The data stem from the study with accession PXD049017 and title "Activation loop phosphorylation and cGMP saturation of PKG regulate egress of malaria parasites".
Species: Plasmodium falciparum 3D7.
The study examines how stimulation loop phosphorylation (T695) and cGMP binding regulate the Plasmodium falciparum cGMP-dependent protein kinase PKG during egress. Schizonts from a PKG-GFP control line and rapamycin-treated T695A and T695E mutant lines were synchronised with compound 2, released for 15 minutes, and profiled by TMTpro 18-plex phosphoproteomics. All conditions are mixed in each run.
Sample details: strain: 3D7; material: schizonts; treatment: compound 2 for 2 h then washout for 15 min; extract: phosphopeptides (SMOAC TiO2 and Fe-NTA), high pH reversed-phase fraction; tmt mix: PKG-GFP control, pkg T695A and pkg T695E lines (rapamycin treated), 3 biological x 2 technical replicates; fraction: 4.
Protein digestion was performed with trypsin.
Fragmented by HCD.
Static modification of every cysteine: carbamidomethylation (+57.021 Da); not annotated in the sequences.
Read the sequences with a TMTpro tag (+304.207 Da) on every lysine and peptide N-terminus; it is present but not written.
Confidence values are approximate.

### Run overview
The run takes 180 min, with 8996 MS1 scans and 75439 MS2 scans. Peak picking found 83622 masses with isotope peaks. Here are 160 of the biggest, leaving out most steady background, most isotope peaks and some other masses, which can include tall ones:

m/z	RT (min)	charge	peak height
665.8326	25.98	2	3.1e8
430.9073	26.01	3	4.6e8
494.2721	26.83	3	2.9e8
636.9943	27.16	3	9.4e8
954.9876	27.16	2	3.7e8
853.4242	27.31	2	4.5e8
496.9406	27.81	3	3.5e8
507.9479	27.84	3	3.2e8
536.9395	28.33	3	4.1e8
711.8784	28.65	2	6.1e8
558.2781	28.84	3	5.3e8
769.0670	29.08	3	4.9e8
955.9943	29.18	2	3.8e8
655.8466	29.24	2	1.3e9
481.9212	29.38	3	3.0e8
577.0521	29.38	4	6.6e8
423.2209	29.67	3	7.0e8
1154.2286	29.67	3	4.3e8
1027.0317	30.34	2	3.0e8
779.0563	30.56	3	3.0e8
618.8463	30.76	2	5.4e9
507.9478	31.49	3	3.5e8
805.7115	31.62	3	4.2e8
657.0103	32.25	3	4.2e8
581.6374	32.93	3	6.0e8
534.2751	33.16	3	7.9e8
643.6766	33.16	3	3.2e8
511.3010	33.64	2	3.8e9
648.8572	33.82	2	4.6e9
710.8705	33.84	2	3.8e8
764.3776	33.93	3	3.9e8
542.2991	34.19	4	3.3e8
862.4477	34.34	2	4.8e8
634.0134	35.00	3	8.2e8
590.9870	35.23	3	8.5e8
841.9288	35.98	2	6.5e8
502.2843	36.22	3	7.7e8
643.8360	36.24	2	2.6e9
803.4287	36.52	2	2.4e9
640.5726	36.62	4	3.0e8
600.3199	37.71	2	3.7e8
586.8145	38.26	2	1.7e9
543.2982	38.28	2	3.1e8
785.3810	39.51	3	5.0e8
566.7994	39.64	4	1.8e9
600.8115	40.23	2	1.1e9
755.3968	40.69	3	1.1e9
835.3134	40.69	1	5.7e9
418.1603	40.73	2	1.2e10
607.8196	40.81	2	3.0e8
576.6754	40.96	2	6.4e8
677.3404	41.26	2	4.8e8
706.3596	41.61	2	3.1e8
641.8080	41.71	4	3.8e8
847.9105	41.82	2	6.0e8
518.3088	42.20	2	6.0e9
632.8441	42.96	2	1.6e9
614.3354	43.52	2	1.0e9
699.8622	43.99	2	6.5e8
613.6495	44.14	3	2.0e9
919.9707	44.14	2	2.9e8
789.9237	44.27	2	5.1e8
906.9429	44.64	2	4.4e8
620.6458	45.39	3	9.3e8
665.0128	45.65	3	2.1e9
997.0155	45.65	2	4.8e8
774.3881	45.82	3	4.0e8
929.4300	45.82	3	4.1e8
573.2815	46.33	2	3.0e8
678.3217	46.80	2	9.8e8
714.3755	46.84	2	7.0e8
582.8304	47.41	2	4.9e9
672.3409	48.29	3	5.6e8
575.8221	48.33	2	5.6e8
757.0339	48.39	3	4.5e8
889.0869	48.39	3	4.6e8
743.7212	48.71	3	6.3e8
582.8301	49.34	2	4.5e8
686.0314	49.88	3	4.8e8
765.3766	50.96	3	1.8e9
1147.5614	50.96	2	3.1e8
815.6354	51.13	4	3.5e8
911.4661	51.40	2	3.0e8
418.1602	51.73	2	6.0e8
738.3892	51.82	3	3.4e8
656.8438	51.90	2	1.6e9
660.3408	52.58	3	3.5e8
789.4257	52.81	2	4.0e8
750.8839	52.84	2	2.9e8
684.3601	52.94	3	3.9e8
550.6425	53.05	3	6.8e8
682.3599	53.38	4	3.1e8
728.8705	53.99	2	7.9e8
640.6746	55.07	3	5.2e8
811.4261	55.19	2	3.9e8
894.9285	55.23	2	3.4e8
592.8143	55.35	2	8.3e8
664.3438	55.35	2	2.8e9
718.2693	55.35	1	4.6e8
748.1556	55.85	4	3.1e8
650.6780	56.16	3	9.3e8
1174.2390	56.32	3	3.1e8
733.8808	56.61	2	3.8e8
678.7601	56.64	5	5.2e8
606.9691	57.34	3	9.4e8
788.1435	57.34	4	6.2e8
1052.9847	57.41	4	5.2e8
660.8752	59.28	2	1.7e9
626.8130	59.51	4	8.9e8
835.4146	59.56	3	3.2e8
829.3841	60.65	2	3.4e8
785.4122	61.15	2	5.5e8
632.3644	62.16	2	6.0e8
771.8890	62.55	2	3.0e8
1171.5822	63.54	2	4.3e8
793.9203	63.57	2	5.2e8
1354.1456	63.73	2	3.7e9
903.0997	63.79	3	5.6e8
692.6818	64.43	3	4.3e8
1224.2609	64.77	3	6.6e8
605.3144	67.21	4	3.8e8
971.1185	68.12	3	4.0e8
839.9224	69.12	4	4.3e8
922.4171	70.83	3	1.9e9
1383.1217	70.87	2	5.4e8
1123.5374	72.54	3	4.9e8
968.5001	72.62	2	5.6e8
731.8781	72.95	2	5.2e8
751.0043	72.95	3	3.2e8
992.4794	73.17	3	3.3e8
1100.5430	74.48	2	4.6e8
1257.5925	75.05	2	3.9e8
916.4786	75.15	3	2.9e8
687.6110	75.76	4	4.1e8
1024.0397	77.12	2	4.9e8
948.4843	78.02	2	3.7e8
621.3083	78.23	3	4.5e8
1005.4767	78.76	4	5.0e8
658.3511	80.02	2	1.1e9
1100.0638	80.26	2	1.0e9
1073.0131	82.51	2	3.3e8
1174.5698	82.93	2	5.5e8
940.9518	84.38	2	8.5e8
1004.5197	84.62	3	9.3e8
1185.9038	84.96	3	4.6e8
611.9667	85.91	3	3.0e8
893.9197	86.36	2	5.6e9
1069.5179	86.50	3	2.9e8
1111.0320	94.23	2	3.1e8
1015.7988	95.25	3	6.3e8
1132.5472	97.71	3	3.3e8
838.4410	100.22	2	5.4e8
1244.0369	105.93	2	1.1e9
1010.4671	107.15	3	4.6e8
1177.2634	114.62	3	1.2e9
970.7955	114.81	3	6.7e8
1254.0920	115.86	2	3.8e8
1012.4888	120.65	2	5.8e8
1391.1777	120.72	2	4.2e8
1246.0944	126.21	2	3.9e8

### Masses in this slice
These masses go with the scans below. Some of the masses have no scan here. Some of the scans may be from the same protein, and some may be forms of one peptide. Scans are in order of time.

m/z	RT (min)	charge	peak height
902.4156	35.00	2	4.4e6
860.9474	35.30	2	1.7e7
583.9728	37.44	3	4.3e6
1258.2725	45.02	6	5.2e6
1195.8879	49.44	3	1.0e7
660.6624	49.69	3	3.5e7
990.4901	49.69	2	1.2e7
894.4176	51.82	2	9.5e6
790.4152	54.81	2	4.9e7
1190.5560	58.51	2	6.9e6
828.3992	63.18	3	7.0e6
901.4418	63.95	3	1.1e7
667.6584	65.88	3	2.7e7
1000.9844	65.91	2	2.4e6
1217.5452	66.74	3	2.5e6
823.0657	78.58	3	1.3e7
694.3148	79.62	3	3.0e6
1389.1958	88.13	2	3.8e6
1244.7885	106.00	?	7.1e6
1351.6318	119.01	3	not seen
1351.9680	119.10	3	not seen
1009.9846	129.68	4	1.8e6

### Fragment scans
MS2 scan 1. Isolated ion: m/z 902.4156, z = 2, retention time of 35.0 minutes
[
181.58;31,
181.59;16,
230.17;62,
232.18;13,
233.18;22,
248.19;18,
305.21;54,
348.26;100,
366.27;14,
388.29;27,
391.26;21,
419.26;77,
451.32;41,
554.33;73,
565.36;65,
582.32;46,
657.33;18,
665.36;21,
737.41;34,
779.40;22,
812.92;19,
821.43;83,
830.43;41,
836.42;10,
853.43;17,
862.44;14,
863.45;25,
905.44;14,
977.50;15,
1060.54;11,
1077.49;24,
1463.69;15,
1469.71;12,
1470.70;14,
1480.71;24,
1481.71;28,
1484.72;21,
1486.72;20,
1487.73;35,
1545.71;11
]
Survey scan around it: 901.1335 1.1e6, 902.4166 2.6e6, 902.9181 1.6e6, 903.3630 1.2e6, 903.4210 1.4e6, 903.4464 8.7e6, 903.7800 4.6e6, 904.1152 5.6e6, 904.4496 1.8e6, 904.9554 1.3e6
First choice: NYM(+15.99)NGS(+79.97)GDNK
Confidence in the match: 0.99
Source protein: Serine/threonine-protein phosphatase (PF3D7_1018200, C6S3C9)
Fragment assignments: y1 (451.32), y2 (565.36), y4 (737.41), b1 (419.26), b2 (582.32), y6-H3PO4 (863.45), y7-H3PO4 (977.50), b3-CH4SO (665.36), b4-CH4SO (779.40), b5-CH4SO (836.42), a1 (391.26), a2 (554.33), prec-H3PO4++ (853.43), intact tag (305.21)

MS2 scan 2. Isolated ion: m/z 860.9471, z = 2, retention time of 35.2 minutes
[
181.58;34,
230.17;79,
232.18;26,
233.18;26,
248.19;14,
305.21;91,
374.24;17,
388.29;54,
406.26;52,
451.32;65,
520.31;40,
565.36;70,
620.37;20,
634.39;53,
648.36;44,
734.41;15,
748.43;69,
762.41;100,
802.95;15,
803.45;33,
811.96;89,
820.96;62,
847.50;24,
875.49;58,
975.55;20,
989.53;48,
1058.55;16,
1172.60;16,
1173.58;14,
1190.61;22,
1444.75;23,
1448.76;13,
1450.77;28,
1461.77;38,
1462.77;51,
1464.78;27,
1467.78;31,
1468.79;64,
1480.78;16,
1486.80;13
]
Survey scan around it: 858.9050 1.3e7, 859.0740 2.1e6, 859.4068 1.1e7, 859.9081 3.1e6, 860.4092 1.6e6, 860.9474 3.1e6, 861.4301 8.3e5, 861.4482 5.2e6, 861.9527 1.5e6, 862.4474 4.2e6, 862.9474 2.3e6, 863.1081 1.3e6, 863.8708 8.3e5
First choice: TNQNLNS(+79.97)NK
Confidence in the match: 0.99
Source protein: Serine/threonine-protein phosphatase (PF3D7_1018200, C6S3C9)
Fragment assignments: y1 (451.32), y2 (565.36), b1 (406.26), b2 (520.31), b3 (648.36), b4 (762.41), b5 (875.49), b6 (989.53), y3-H3PO4 (634.39), y4-H3PO4 (748.43), y6-H3PO4 (975.55), b7-H3PO4 (1058.55), b8-H3PO4 (1172.60), a3 (620.37), a4 (734.41), a5 (847.50), prec-H3PO4++ (811.96), intact tag (305.21)

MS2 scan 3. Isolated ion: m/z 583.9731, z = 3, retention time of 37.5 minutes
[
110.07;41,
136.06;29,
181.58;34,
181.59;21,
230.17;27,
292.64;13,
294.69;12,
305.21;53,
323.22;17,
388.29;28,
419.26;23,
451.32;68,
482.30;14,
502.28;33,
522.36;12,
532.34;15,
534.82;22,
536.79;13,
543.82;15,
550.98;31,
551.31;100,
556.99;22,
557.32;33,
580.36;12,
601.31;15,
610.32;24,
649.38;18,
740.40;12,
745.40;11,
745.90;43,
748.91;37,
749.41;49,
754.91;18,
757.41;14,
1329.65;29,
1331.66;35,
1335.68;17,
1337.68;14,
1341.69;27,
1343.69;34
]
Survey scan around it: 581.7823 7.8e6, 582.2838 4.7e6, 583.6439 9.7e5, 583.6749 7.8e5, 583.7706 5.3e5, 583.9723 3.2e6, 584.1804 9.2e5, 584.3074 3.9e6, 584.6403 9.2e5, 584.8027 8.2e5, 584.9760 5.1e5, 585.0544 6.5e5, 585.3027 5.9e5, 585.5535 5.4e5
First choice: NLERADS(+79.97)EK
Confidence in the match: 0.99
Source protein: Serine/threonine-protein phosphatase (PF3D7_1018200, C6S3C9)
Fragment assignments: y1 (451.32), y2 (580.36), y8 (1331.66), b1 (419.26), b2 (532.34), b6++ (502.28), y3-H3PO4 (649.38), b7-H3PO4++ (536.79), b8-H3PO4++ (601.31), prec-H3PO4+++ (551.31), intact tag (305.21)

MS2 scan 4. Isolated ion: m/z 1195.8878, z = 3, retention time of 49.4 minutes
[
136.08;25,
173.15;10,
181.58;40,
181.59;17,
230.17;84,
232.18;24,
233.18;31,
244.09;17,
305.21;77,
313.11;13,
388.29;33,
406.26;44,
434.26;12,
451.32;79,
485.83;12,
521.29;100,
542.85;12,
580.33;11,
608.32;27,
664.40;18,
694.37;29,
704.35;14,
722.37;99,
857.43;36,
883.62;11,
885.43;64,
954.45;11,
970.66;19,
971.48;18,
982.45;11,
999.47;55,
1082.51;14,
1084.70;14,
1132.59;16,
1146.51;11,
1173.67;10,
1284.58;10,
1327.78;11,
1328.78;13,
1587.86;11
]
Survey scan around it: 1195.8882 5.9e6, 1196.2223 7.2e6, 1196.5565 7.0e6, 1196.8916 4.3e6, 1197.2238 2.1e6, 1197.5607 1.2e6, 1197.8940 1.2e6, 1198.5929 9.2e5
First choice: TDSNYNM(+15.99)S(+79.97)NENESISGDNENSKK
Confidence in the match: 0.35
Runners-up: TDSNYNM(+15.99)SNENESIS(+79.97)GDNENSKK 0.30; TDSNYNM(+15.99)SNENES(+79.97)ISGDNENSKK 0.30
Source protein: Serine/threonine-protein phosphatase (PF3D7_1018200, C6S3C9)
Fragment assignments (best match): y1 (451.32), y2 (883.62), y3 (970.66), y3++ (485.83), y4 (1084.70), y4++ (542.85), y6 (1327.78), y6++ (664.40), b1 (406.26), b2 (521.29), b3 (608.32), b4 (722.37), b5 (885.43), b6 (999.47), b7 (1146.51), b4-H2O (704.35), b6-NH3 (982.45), b7-CH4SO (1082.51), a3 (580.33), a4 (694.37), a5 (857.43), a6 (971.48), NE internal (244.09), imm Y (136.08), intact tag (305.21), y6 iso1 (1328.78)

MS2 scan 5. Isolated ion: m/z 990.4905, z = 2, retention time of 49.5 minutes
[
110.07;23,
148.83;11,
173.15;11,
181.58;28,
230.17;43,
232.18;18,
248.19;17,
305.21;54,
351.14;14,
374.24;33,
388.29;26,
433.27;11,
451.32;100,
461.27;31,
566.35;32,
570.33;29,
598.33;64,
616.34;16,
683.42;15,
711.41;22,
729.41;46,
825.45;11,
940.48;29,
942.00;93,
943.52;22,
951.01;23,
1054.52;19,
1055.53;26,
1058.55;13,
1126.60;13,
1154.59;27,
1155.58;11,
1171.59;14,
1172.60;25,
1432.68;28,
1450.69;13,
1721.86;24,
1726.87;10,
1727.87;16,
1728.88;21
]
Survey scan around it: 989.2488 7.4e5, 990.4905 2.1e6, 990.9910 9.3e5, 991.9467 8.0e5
First choice: S(+79.97)SHINDNVYDK
Confidence in the match: 0.80
Runners-up: SS(+79.97)HINDNVYDK 0.20
Source protein: Serine/threonine-protein phosphatase (PF3D7_1018200, C6S3C9)
Fragment assignments (best match): y1 (451.32), y2 (566.35), y3 (729.41), y7 (1171.59), b2-H3PO4 (461.27), b3-H3PO4 (598.33), b4-H3PO4 (711.41), b5-H3PO4 (825.45), b6-H3PO4 (940.48), b7-H3PO4 (1054.52), imm H (110.07), intact tag (305.21)

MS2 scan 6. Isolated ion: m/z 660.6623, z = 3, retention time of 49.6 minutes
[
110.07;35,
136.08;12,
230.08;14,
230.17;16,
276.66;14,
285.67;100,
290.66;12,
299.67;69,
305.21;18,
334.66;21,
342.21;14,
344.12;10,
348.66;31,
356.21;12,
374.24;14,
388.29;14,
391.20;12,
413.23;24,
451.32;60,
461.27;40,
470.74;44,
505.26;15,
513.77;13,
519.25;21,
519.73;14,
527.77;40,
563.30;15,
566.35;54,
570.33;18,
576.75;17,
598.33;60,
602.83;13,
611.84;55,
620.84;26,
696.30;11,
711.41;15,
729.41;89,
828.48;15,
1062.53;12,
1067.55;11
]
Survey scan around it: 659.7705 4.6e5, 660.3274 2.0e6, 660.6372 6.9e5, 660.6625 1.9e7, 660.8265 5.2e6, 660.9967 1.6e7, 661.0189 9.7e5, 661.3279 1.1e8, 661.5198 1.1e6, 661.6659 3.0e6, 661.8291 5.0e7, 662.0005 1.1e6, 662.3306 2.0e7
First choice: S(+79.97)SHINDNVYDK
Confidence in the match: 0.90
Runners-up: SS(+79.97)HINDNVYDK 0.05
Source protein: Serine/threonine-protein phosphatase (PF3D7_1018200, C6S3C9)
Fragment assignments (best match): y1 (451.32), y2 (566.35), y3 (729.41), y4 (828.48), b3 (696.30), b3++ (348.66), b6++ (519.73), b7++ (576.75), b2-H3PO4 (461.27), b3-H3PO4 (598.33), b3-H3PO4++ (299.67), b4-H3PO4 (711.41), b4-H3PO4++ (356.21), b5-H3PO4++ (413.23), b6-H3PO4++ (470.74), b7-H3PO4++ (527.77), ND internal (230.08), NDN internal (344.12), imm H (110.07), imm Y (136.08), intact tag (305.21)

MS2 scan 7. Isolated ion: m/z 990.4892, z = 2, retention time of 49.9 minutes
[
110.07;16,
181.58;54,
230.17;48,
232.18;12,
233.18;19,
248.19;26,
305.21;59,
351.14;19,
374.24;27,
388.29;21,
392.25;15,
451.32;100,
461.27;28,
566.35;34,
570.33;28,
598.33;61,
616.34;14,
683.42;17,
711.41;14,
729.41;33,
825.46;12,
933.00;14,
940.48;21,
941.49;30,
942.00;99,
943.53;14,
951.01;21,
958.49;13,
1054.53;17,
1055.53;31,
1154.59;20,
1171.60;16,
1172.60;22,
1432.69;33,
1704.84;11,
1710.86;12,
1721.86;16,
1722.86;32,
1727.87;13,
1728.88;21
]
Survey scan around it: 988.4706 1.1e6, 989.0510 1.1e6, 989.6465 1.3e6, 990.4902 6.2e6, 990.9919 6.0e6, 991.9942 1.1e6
The same neutral mass as scan 6, in a different charge state and at about the same time. A modification may sit on another residue here, which would move the fragments between the two sites. Shared peaks include that scan's y1, y2 and y3.
First choice: SS(+79.97)HINDNVYDK
Confidence in the match: 0.90
Runners-up: S(+79.97)SHINDNVYDK 0.10
Source protein: Serine/threonine-protein phosphatase (PF3D7_1018200, C6S3C9)
Fragment assignments (best match): y1 (451.32), y2 (566.35), y3 (729.41), y7 (1171.60), b1 (392.25), b2-H3PO4 (461.27), b3-H3PO4 (598.33), b4-H3PO4 (711.41), b5-H3PO4 (825.46), b6-H3PO4 (940.48), b7-H3PO4 (1054.53), imm H (110.07), intact tag (305.21), y7 iso1 (1172.60)

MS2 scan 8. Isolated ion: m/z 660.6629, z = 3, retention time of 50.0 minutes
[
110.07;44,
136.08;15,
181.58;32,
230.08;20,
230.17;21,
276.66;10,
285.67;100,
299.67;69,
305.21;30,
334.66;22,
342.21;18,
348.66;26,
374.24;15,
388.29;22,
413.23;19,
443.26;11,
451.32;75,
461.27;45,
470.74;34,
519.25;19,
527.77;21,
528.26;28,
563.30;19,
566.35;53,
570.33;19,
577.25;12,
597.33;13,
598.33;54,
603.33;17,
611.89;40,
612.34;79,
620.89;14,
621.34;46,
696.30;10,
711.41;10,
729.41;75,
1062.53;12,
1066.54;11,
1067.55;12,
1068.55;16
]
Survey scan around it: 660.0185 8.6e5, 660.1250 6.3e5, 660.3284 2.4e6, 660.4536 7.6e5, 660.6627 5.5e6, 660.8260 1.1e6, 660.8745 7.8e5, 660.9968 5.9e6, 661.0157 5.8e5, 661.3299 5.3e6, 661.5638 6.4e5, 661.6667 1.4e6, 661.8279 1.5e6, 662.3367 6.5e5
Same precursor as scan 6 and at about the same time. Shared peaks include that scan's b3, b3++, y1, y2 and y3.
First choice: S(+79.97)SHINDNVYDK
Confidence in the match: 0.85
Runners-up: SS(+79.97)HINDNVYDK 0.10
Source protein: Serine/threonine-protein phosphatase (PF3D7_1018200, C6S3C9)
Fragment assignments (best match): y1 (451.32), y2 (566.35), y3 (729.41), b3 (696.30), b3++ (348.66), b2-H3PO4 (461.27), b3-H3PO4 (598.33), b3-H3PO4++ (299.67), b4-H3PO4 (711.41), b5-H3PO4++ (413.23), b6-H3PO4++ (470.74), b7-H3PO4++ (527.77), ND internal (230.08), imm H (110.07), imm Y (136.08), intact tag (305.21), b7-H3PO4++ iso1 (528.26)

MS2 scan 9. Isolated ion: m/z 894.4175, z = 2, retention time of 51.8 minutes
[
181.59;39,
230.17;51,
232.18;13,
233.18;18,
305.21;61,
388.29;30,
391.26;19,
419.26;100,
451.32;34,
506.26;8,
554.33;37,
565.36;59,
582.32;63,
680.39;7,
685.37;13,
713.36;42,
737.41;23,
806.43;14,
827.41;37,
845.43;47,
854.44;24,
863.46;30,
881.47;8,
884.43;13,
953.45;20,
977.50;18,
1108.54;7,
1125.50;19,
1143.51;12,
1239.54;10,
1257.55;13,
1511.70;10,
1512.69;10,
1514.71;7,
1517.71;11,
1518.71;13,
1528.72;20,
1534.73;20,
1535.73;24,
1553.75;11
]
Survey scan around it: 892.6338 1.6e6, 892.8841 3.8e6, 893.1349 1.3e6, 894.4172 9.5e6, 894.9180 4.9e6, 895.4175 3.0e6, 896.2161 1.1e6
Against scan 1, this peptide measures about 16.00 Da lighter. Shared peaks include scan 1's b1, b2, y1, y2 and y4.
First choice: NYMNGS(+79.97)GDNK
Confidence in the match: 0.99
Source protein: Serine/threonine-protein phosphatase (PF3D7_1018200, C6S3C9)
Fragment assignments: y1 (451.32), y2 (565.36), y3 (680.39), y4 (737.41), b1 (419.26), b2 (582.32), b3 (713.36), b4 (827.41), b5 (884.43), y5-H3PO4 (806.43), y6-H3PO4 (863.46), y7-H3PO4 (977.50), y8-H3PO4 (1108.54), b6-H3PO4 (953.45), b8-H3PO4 (1125.50), b9-H3PO4 (1239.54), a1 (391.26), a2 (554.33), a3 (685.37), prec-H3PO4++ (845.43), intact tag (305.21)

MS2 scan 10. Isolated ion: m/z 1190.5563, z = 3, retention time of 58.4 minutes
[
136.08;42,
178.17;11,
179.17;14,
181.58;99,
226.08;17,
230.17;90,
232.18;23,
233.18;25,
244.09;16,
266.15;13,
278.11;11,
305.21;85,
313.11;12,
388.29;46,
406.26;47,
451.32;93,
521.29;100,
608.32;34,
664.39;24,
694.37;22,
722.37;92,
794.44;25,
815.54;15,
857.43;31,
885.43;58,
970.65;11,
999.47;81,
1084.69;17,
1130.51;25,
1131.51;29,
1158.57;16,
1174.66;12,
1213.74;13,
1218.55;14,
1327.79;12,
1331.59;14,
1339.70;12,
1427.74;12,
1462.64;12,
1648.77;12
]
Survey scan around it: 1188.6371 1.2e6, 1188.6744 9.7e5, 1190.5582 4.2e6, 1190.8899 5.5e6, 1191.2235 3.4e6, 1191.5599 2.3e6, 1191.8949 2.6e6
First choice: TDSNYNMSNENES(+79.97)ISGDNENSKK
Confidence in the match: 0.45
Runners-up: TDSNYNMSNENESIS(+79.97)GDNENSKK 0.45
Source protein: Serine/threonine-protein phosphatase (PF3D7_1018200, C6S3C9)
Fragment assignments (best match): y1 (451.32), y3 (970.65), y4 (1084.69), y5 (1213.74), y6 (1327.79), y6++ (664.39), b1 (406.26), b2 (521.29), b3 (608.32), b4 (722.37), b5 (885.43), b6 (999.47), b7 (1130.51), b9 (1331.59), a4 (694.37), a5 (857.43), NE-H2O internal (226.08), NE internal (244.09), NY internal (278.11), imm Y (136.08), intact tag (305.21), b7 iso1 (1131.51)

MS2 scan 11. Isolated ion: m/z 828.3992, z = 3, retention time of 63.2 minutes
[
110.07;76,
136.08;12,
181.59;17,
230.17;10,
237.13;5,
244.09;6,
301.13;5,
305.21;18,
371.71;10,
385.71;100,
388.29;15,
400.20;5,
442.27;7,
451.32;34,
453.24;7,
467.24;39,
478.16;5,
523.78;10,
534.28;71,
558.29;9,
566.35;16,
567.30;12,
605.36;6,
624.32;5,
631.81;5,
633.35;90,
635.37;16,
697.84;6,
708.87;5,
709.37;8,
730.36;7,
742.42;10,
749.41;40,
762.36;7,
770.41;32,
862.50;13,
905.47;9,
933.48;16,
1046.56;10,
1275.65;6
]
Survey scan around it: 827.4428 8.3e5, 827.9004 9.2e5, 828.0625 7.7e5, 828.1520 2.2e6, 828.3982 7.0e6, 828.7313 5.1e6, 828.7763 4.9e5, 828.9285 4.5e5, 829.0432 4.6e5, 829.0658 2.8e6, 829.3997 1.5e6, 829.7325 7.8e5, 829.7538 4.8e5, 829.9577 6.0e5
First choice: NDVHYISM(+15.99)NEINS(+79.97)DK
Confidence in the match: 0.99
Source protein: Serine/threonine-protein phosphatase (PF3D7_1018200, C6S3C9)
Fragment assignments: y1 (451.32), y2 (566.35), b2 (534.28), b3 (633.35), b4 (770.41), b4++ (385.71), b5 (933.48), b5++ (467.24), b6 (1046.56), b6++ (523.78), b7++ (567.30), b9++ (697.84), b10++ (762.36), y3-H3PO4 (635.37), y4-H3PO4 (749.41), y5-H3PO4 (862.50), b7-H2O++ (558.29), b8-H2O++ (631.81), a3 (605.36), a4 (742.42), a5 (905.47), VH internal (237.13), NE internal (244.09), HY internal (301.13), VHY internal (400.20), SM(+15.99)NE internal (478.16), imm H (110.07), imm Y (136.08), intact tag (305.21)

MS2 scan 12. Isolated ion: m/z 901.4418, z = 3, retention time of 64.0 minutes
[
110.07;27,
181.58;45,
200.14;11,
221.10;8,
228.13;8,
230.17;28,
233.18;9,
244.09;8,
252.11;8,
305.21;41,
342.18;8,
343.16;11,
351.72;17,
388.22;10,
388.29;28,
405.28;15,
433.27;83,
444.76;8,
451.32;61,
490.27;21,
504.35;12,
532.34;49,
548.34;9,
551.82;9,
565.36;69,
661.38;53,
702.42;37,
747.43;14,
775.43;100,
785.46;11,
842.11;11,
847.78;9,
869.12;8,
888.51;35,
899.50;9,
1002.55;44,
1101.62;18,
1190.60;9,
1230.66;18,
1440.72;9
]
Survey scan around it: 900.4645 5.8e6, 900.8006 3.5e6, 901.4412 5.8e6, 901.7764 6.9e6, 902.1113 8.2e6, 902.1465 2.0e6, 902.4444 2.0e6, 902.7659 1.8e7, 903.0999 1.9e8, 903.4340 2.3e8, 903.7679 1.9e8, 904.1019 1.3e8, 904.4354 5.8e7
First choice: QVENINVEIS(+79.97)NDNM(+15.99)HNK
Confidence in the match: 0.99
Source protein: Serine/threonine-protein phosphatase (PF3D7_1018200, C6S3C9)
Fragment assignments: y1 (451.32), y2 (565.36), y3 (702.42), y3++ (351.72), b1 (433.27), b2 (532.34), b3 (661.38), b4 (775.43), b5 (888.51), b6 (1002.55), b7 (1101.62), b8 (1230.66), y2-NH3 (548.34), y4-CH4SO (785.46), y5-CH4SO (899.50), a1 (405.28), a2 (504.35), a4 (747.43), NI-CO internal (200.14), NI internal (228.13), EN internal (244.09), HN internal (252.11), NIN internal (342.18), VEN internal (343.16), imm H (110.07), intact tag (305.21)

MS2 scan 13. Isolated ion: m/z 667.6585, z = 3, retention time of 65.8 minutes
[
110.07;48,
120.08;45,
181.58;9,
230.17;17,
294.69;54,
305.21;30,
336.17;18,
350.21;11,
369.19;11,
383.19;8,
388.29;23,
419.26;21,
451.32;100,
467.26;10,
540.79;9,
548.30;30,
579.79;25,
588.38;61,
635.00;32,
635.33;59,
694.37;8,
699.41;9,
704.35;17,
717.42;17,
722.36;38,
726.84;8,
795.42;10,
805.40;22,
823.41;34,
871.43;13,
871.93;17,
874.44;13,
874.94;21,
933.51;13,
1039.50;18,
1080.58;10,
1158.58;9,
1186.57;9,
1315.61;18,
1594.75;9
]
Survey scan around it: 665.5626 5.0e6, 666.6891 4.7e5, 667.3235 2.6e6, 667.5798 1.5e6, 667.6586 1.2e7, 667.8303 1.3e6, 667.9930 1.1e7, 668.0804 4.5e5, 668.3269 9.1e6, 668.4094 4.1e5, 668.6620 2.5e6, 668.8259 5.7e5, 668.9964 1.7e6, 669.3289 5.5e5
First choice: NESSTFS(+79.97)FEHK
Confidence in the match: 0.99
Source protein: Serine/threonine-protein phosphatase (PF3D7_1018200, C6S3C9)
Fragment assignments: y1 (451.32), y2 (588.38), y2++ (294.69), y3 (717.42), b1 (419.26), b2 (548.30), b3 (635.33), b4 (722.36), b5 (823.41), y3-H2O (699.41), y3-H2O++ (350.21), y5-H3PO4 (933.51), y5-H3PO4++ (467.26), y6-H3PO4 (1080.58), y6-H3PO4++ (540.79), b4-H2O (704.35), b5-H2O (805.40), b7-H3PO4 (1039.50), b8-H3PO4 (1186.57), b9-H3PO4 (1315.61), b10-H3PO4++ (726.84), a4 (694.37), a5 (795.42), prec-H3PO4+++ (635.00), imm H (110.07), imm F (120.08), intact tag (305.21)

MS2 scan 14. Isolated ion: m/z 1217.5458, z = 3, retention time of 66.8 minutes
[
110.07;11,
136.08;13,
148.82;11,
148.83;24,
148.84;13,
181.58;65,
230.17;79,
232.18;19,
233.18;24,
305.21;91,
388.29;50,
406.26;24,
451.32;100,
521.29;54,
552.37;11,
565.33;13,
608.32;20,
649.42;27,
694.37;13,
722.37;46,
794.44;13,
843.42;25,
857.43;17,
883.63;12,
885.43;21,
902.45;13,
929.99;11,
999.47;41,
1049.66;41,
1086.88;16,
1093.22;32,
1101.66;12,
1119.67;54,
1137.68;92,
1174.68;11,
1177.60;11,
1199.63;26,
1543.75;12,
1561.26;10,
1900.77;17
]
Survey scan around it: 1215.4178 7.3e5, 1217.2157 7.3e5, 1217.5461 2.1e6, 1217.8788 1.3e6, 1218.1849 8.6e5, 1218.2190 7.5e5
First choice: TDSNYNMS(+79.97)NENESISGDNENS(+79.97)KK with an M+1 precursor
Confidence in the match: 0.20
Runners-up: TDSNYNMS(+79.97)NENES(+79.97)ISGDNENSKK with an M+1 precursor 0.15; TDSNYNMS(+79.97)NENESIS(+79.97)GDNENSKK with an M+1 precursor 0.15; TDSNYNMSNENES(+79.97)ISGDNENS(+79.97)KK with an M+1 precursor 0.10
Source protein: Serine/threonine-protein phosphatase (PF3D7_1018200, C6S3C9), if the peptide is right
Fragment assignments (best match): y1 (451.32), y2 (883.63), b1 (406.26), b2 (521.29), b3 (608.32), b4 (722.37), b5 (885.43), b6 (999.47), a4 (694.37), a5 (857.43), imm Y (136.08), intact tag (305.21)

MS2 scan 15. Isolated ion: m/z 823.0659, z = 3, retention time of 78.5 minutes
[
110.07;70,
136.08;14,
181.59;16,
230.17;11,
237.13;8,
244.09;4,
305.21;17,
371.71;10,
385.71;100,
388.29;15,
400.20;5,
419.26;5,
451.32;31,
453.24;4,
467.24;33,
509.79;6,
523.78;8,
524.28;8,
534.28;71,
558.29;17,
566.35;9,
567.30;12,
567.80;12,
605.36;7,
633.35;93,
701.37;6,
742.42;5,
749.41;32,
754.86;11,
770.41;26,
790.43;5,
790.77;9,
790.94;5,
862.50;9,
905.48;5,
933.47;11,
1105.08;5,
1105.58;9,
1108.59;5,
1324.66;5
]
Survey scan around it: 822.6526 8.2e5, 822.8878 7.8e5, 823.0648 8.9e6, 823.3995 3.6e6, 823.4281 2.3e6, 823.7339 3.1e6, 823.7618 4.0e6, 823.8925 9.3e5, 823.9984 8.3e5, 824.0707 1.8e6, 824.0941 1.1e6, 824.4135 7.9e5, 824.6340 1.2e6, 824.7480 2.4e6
Relative to scan 11, the neutral mass is about 16.00 Da lighter. Recurring here: that scan's b4, b4++, b5, b5++, b6++, b7++, y1 and y2.
First choice: NDVHYISMNEINS(+79.97)DK
Confidence in the match: 0.99
Source protein: Serine/threonine-protein phosphatase (PF3D7_1018200, C6S3C9)
Fragment assignments: y1 (451.32), y2 (566.35), b1 (419.26), b2 (534.28), b3 (633.35), b4 (770.41), b4++ (385.71), b5 (933.47), b5++ (467.24), b6++ (523.78), b7++ (567.30), y4-H3PO4 (749.41), y5-H3PO4 (862.50), y7-H3PO4 (1105.58), b7-H2O++ (558.29), a3 (605.36), a4 (742.42), a5 (905.48), VH internal (237.13), NE internal (244.09), VHY internal (400.20), imm H (110.07), imm Y (136.08), intact tag (305.21), b6++ iso1 (524.28), b7++ iso1 (567.80)

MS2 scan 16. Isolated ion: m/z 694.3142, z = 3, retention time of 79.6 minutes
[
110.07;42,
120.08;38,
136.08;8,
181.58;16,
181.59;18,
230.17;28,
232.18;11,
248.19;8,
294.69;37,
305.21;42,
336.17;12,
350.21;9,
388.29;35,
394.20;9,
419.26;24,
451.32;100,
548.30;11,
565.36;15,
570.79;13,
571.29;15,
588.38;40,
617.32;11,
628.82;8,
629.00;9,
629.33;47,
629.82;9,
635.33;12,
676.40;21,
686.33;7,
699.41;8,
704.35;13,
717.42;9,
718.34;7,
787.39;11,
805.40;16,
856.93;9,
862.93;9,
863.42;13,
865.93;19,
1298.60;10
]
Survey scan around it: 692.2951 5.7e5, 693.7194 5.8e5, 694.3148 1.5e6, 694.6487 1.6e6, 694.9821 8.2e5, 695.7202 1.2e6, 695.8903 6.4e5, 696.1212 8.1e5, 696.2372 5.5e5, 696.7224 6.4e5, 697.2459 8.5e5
Compared with scan 13, this peptide measures about 79.97 Da heavier. Recurring here: scan 13's b1, b2, b3, y1, y2, y2++ and y3.
First choice: NESS(+79.97)TFS(+79.97)FEHK
Confidence in the match: 0.75
Runners-up: NESST(+79.97)FS(+79.97)FEHK 0.15; NES(+79.97)STFS(+79.97)FEHK 0.05
Source protein: Serine/threonine-protein phosphatase (PF3D7_1018200, C6S3C9)
Fragment assignments (best match): y1 (451.32), y2 (588.38), y2++ (294.69), y3 (717.42), b1 (419.26), b2 (548.30), b3 (635.33), y3-H2O (699.41), y3-H2O++ (350.21), y9-H3PO4++ (718.34), b3-H2O (617.32), b4-H3PO4 (704.35), b5-H3PO4 (805.40), imm H (110.07), imm F (120.08), intact tag (305.21)

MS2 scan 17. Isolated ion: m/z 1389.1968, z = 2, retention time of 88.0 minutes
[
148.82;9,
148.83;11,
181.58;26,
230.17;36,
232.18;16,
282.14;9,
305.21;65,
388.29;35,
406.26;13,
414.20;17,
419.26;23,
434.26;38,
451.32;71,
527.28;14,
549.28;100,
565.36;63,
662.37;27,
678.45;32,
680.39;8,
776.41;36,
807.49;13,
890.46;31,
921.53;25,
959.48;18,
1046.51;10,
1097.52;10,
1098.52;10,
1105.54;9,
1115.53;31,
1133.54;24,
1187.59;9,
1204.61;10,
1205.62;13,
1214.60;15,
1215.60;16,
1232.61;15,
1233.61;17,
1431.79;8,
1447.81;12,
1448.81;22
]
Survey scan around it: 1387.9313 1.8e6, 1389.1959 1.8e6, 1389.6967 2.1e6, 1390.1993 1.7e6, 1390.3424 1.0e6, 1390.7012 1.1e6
First choice: EDLNNS(+79.97)SSVPTTNINELNK
Confidence in the match: 0.35
Runners-up: EDLNNSSS(+79.97)VPTTNINELNK 0.35; EDLNNSS(+79.97)SVPTTNINELNK 0.30
Source protein: Serine/threonine-protein phosphatase (PF3D7_1018200, C6S3C9)
Fragment assignments (best match): y1 (451.32), y2 (565.36), y3 (678.45), y4 (807.49), y5 (921.53), y10 (1447.81), b1 (434.26), b2 (549.28), b3 (662.37), b4 (776.41), b5 (890.46), b6-H3PO4 (959.48), b7-H3PO4 (1046.51), b8-H3PO4 (1133.54), b9-H3PO4 (1232.61), a1 (406.26), PTTN internal (414.20), PTTNI internal (527.28), intact tag (305.21), b9-H3PO4 iso1 (1233.61)

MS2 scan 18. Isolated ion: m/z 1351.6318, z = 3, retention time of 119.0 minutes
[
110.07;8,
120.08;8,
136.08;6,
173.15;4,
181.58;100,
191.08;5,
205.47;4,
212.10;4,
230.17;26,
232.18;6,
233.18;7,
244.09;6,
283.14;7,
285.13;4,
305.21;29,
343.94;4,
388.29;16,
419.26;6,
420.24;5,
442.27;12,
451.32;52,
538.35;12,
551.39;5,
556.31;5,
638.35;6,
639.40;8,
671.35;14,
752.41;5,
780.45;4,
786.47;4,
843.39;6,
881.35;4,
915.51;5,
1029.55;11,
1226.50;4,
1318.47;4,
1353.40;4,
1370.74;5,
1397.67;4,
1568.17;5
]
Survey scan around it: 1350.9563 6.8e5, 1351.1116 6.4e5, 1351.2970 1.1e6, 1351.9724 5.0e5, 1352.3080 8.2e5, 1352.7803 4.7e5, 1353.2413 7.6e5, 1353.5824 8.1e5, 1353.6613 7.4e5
First choice: HNDGDKIDEQM(+15.99)S(+79.97)DINS(+79.97)VDLINEFTSK
Confidence in the match: 0.90
Source protein: Serine/threonine-protein phosphatase (PF3D7_1018200, C6S3C9)
Fragment assignments: y1 (451.32), y2 (538.35), y3 (639.40), y4 (786.47), y5 (915.51), y6 (1029.55), y9 (1370.74), b1 (442.27), b2 (556.31), b3 (671.35), b5 (843.39), b6++ (638.35), b8++ (752.41), imm H (110.07), imm F (120.08), intact tag (305.21)

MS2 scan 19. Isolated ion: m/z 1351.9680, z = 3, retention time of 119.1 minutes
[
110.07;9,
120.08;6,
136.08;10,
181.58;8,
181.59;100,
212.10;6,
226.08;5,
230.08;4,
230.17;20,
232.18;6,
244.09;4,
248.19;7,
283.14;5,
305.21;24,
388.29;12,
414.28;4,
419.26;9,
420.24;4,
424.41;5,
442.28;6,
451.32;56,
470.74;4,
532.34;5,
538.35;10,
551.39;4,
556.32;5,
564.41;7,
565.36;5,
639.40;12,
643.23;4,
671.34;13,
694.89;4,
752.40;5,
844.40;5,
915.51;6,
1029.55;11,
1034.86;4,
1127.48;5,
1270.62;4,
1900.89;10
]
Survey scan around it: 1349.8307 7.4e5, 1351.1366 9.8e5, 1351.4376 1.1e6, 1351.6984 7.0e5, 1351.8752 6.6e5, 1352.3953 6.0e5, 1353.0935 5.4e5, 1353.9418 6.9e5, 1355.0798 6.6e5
First choice: HNDGDKIDEQM(+15.99)S(+79.97)DINS(+79.97)VDLINEFTSK with an M+1 precursor
Confidence in the match: 0.40
Runners-up: HNDGDKIDEQM(+15.99)S(+79.97)DIN(+0.98)S(+79.97)VDLINEFTSK 0.35; HNDGDKIDEQ(+0.98)M(+15.99)S(+79.97)DINS(+79.97)VDLINEFTSK 0.10
Source protein: Serine/threonine-protein phosphatase (PF3D7_1018200, C6S3C9)
Fragment assignments (best match): y1 (451.32), y2 (538.35), y3 (639.40), y5 (915.51), y6 (1029.55), b1 (442.28), b2 (556.32), b3 (671.34), b7++ (694.89), b8++ (752.40), a1 (414.28), imm H (110.07), imm F (120.08), intact tag (305.21)

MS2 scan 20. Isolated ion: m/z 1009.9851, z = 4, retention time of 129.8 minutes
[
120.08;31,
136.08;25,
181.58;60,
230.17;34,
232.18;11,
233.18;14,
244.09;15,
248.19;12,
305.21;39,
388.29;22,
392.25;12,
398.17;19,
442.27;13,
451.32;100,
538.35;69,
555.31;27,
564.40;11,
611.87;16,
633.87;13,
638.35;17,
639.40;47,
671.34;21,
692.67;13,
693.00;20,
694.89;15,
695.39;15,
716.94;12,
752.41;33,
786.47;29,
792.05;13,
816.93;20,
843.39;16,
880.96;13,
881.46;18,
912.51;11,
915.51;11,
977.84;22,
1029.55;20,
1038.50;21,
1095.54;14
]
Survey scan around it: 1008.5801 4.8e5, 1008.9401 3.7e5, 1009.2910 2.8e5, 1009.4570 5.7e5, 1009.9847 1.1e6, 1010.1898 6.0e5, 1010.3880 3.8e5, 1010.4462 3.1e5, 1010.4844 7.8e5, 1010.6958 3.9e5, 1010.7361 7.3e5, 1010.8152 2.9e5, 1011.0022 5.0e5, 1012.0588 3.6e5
Compared with scan 18, the neutral mass is about 15.96 Da lighter. The peaks in common include scan 18's b6++, b8++, y1, y2, y3, y4, y5 and y6.
First choice: HNDGDKIDEQMS(+79.97)DINS(+79.97)VDLINEFTSK
Confidence in the match: 0.99
Source protein: Serine/threonine-protein phosphatase (PF3D7_1018200, C6S3C9)
Fragment assignments: y1 (451.32), y2 (538.35), y3 (639.40), y4 (786.47), y5 (915.51), y6 (1029.55), b1 (442.27), b3 (671.34), b5 (843.39), b6++ (638.35), b7++ (694.89), b8++ (752.41), b9++ (816.93), b10++ (880.96), b13-H3PO4++ (1038.50), NE internal (244.09), imm F (120.08), intact tag (305.21), b7++ iso1 (695.39), b10++ iso1 (881.46)

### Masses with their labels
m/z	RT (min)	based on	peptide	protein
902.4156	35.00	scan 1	NYM(+15.99)NGS(+79.97)GDNK	Serine/threonine-protein phosphatase (C6S3C9)
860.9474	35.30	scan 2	TNQNLNS(+79.97)NK	Serine/threonine-protein phosphatase (C6S3C9)
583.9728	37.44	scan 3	NLERADS(+79.97)EK	Serine/threonine-protein phosphatase (C6S3C9)
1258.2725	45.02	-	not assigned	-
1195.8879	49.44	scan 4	TDSNYNM(+15.99)S(+79.97)NENESISGDNENSKK (site uncertain)	Serine/threonine-protein phosphatase (C6S3C9)
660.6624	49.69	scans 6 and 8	S(+79.97)SHINDNVYDK (site uncertain)	Serine/threonine-protein phosphatase (C6S3C9)
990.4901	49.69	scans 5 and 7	SS(+79.97)HINDNVYDK (site uncertain)	Serine/threonine-protein phosphatase (C6S3C9)
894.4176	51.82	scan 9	NYMNGS(+79.97)GDNK	Serine/threonine-protein phosphatase (C6S3C9)
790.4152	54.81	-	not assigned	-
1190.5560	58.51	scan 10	TDSNYNMSNENES(+79.97)ISGDNENSKK (site uncertain)	Serine/threonine-protein phosphatase (C6S3C9)
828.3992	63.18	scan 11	NDVHYISM(+15.99)NEINS(+79.97)DK	Serine/threonine-protein phosphatase (C6S3C9)
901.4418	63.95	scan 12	QVENINVEIS(+79.97)NDNM(+15.99)HNK	Serine/threonine-protein phosphatase (C6S3C9)
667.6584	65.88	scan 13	NESSTFS(+79.97)FEHK	Serine/threonine-protein phosphatase (C6S3C9)
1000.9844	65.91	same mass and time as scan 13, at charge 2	NESSTFS(+79.97)FEHK	Serine/threonine-protein phosphatase (C6S3C9)
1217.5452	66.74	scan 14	TDSNYNMS(+79.97)NENESISGDNENS(+79.97)KK with an M+1 precursor (only a guess)	Serine/threonine-protein phosphatase (C6S3C9), if the peptide is right
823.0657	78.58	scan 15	NDVHYISMNEINS(+79.97)DK	Serine/threonine-protein phosphatase (C6S3C9)
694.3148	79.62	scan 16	NESS(+79.97)TFS(+79.97)FEHK (site uncertain)	Serine/threonine-protein phosphatase (C6S3C9)
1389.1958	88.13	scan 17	EDLNNS(+79.97)SSVPTTNINELNK (site uncertain)	Serine/threonine-protein phosphatase (C6S3C9)
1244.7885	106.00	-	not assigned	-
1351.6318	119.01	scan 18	HNDGDKIDEQM(+15.99)S(+79.97)DINS(+79.97)VDLINEFTSK	Serine/threonine-protein phosphatase (C6S3C9)
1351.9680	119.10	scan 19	HNDGDKIDEQM(+15.99)S(+79.97)DINS(+79.97)VDLINEFTSK with an M+1 precursor (uncertain)	Serine/threonine-protein phosphatase (C6S3C9)
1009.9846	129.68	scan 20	HNDGDKIDEQMS(+79.97)DINS(+79.97)VDLINEFTSK	Serine/threonine-protein phosphatase (C6S3C9)

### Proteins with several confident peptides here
- Scans 1, 2, 3, 4, 5, 6, 7, 8, 9, 10, 11, 12, 13, 15, 16, 17, 18, 19 and 20: 10 peptides of Serine/threonine-protein phosphatase (PF3D7_1018200, C6S3C9). These scans cover residues 1693-1702, 1721-1739, 1801-1809, 1866-1897, 1900-1921, 1936-1944, 2021-2043 and 2060-2085 of its 2166 residues. Scan 14 may belong here too.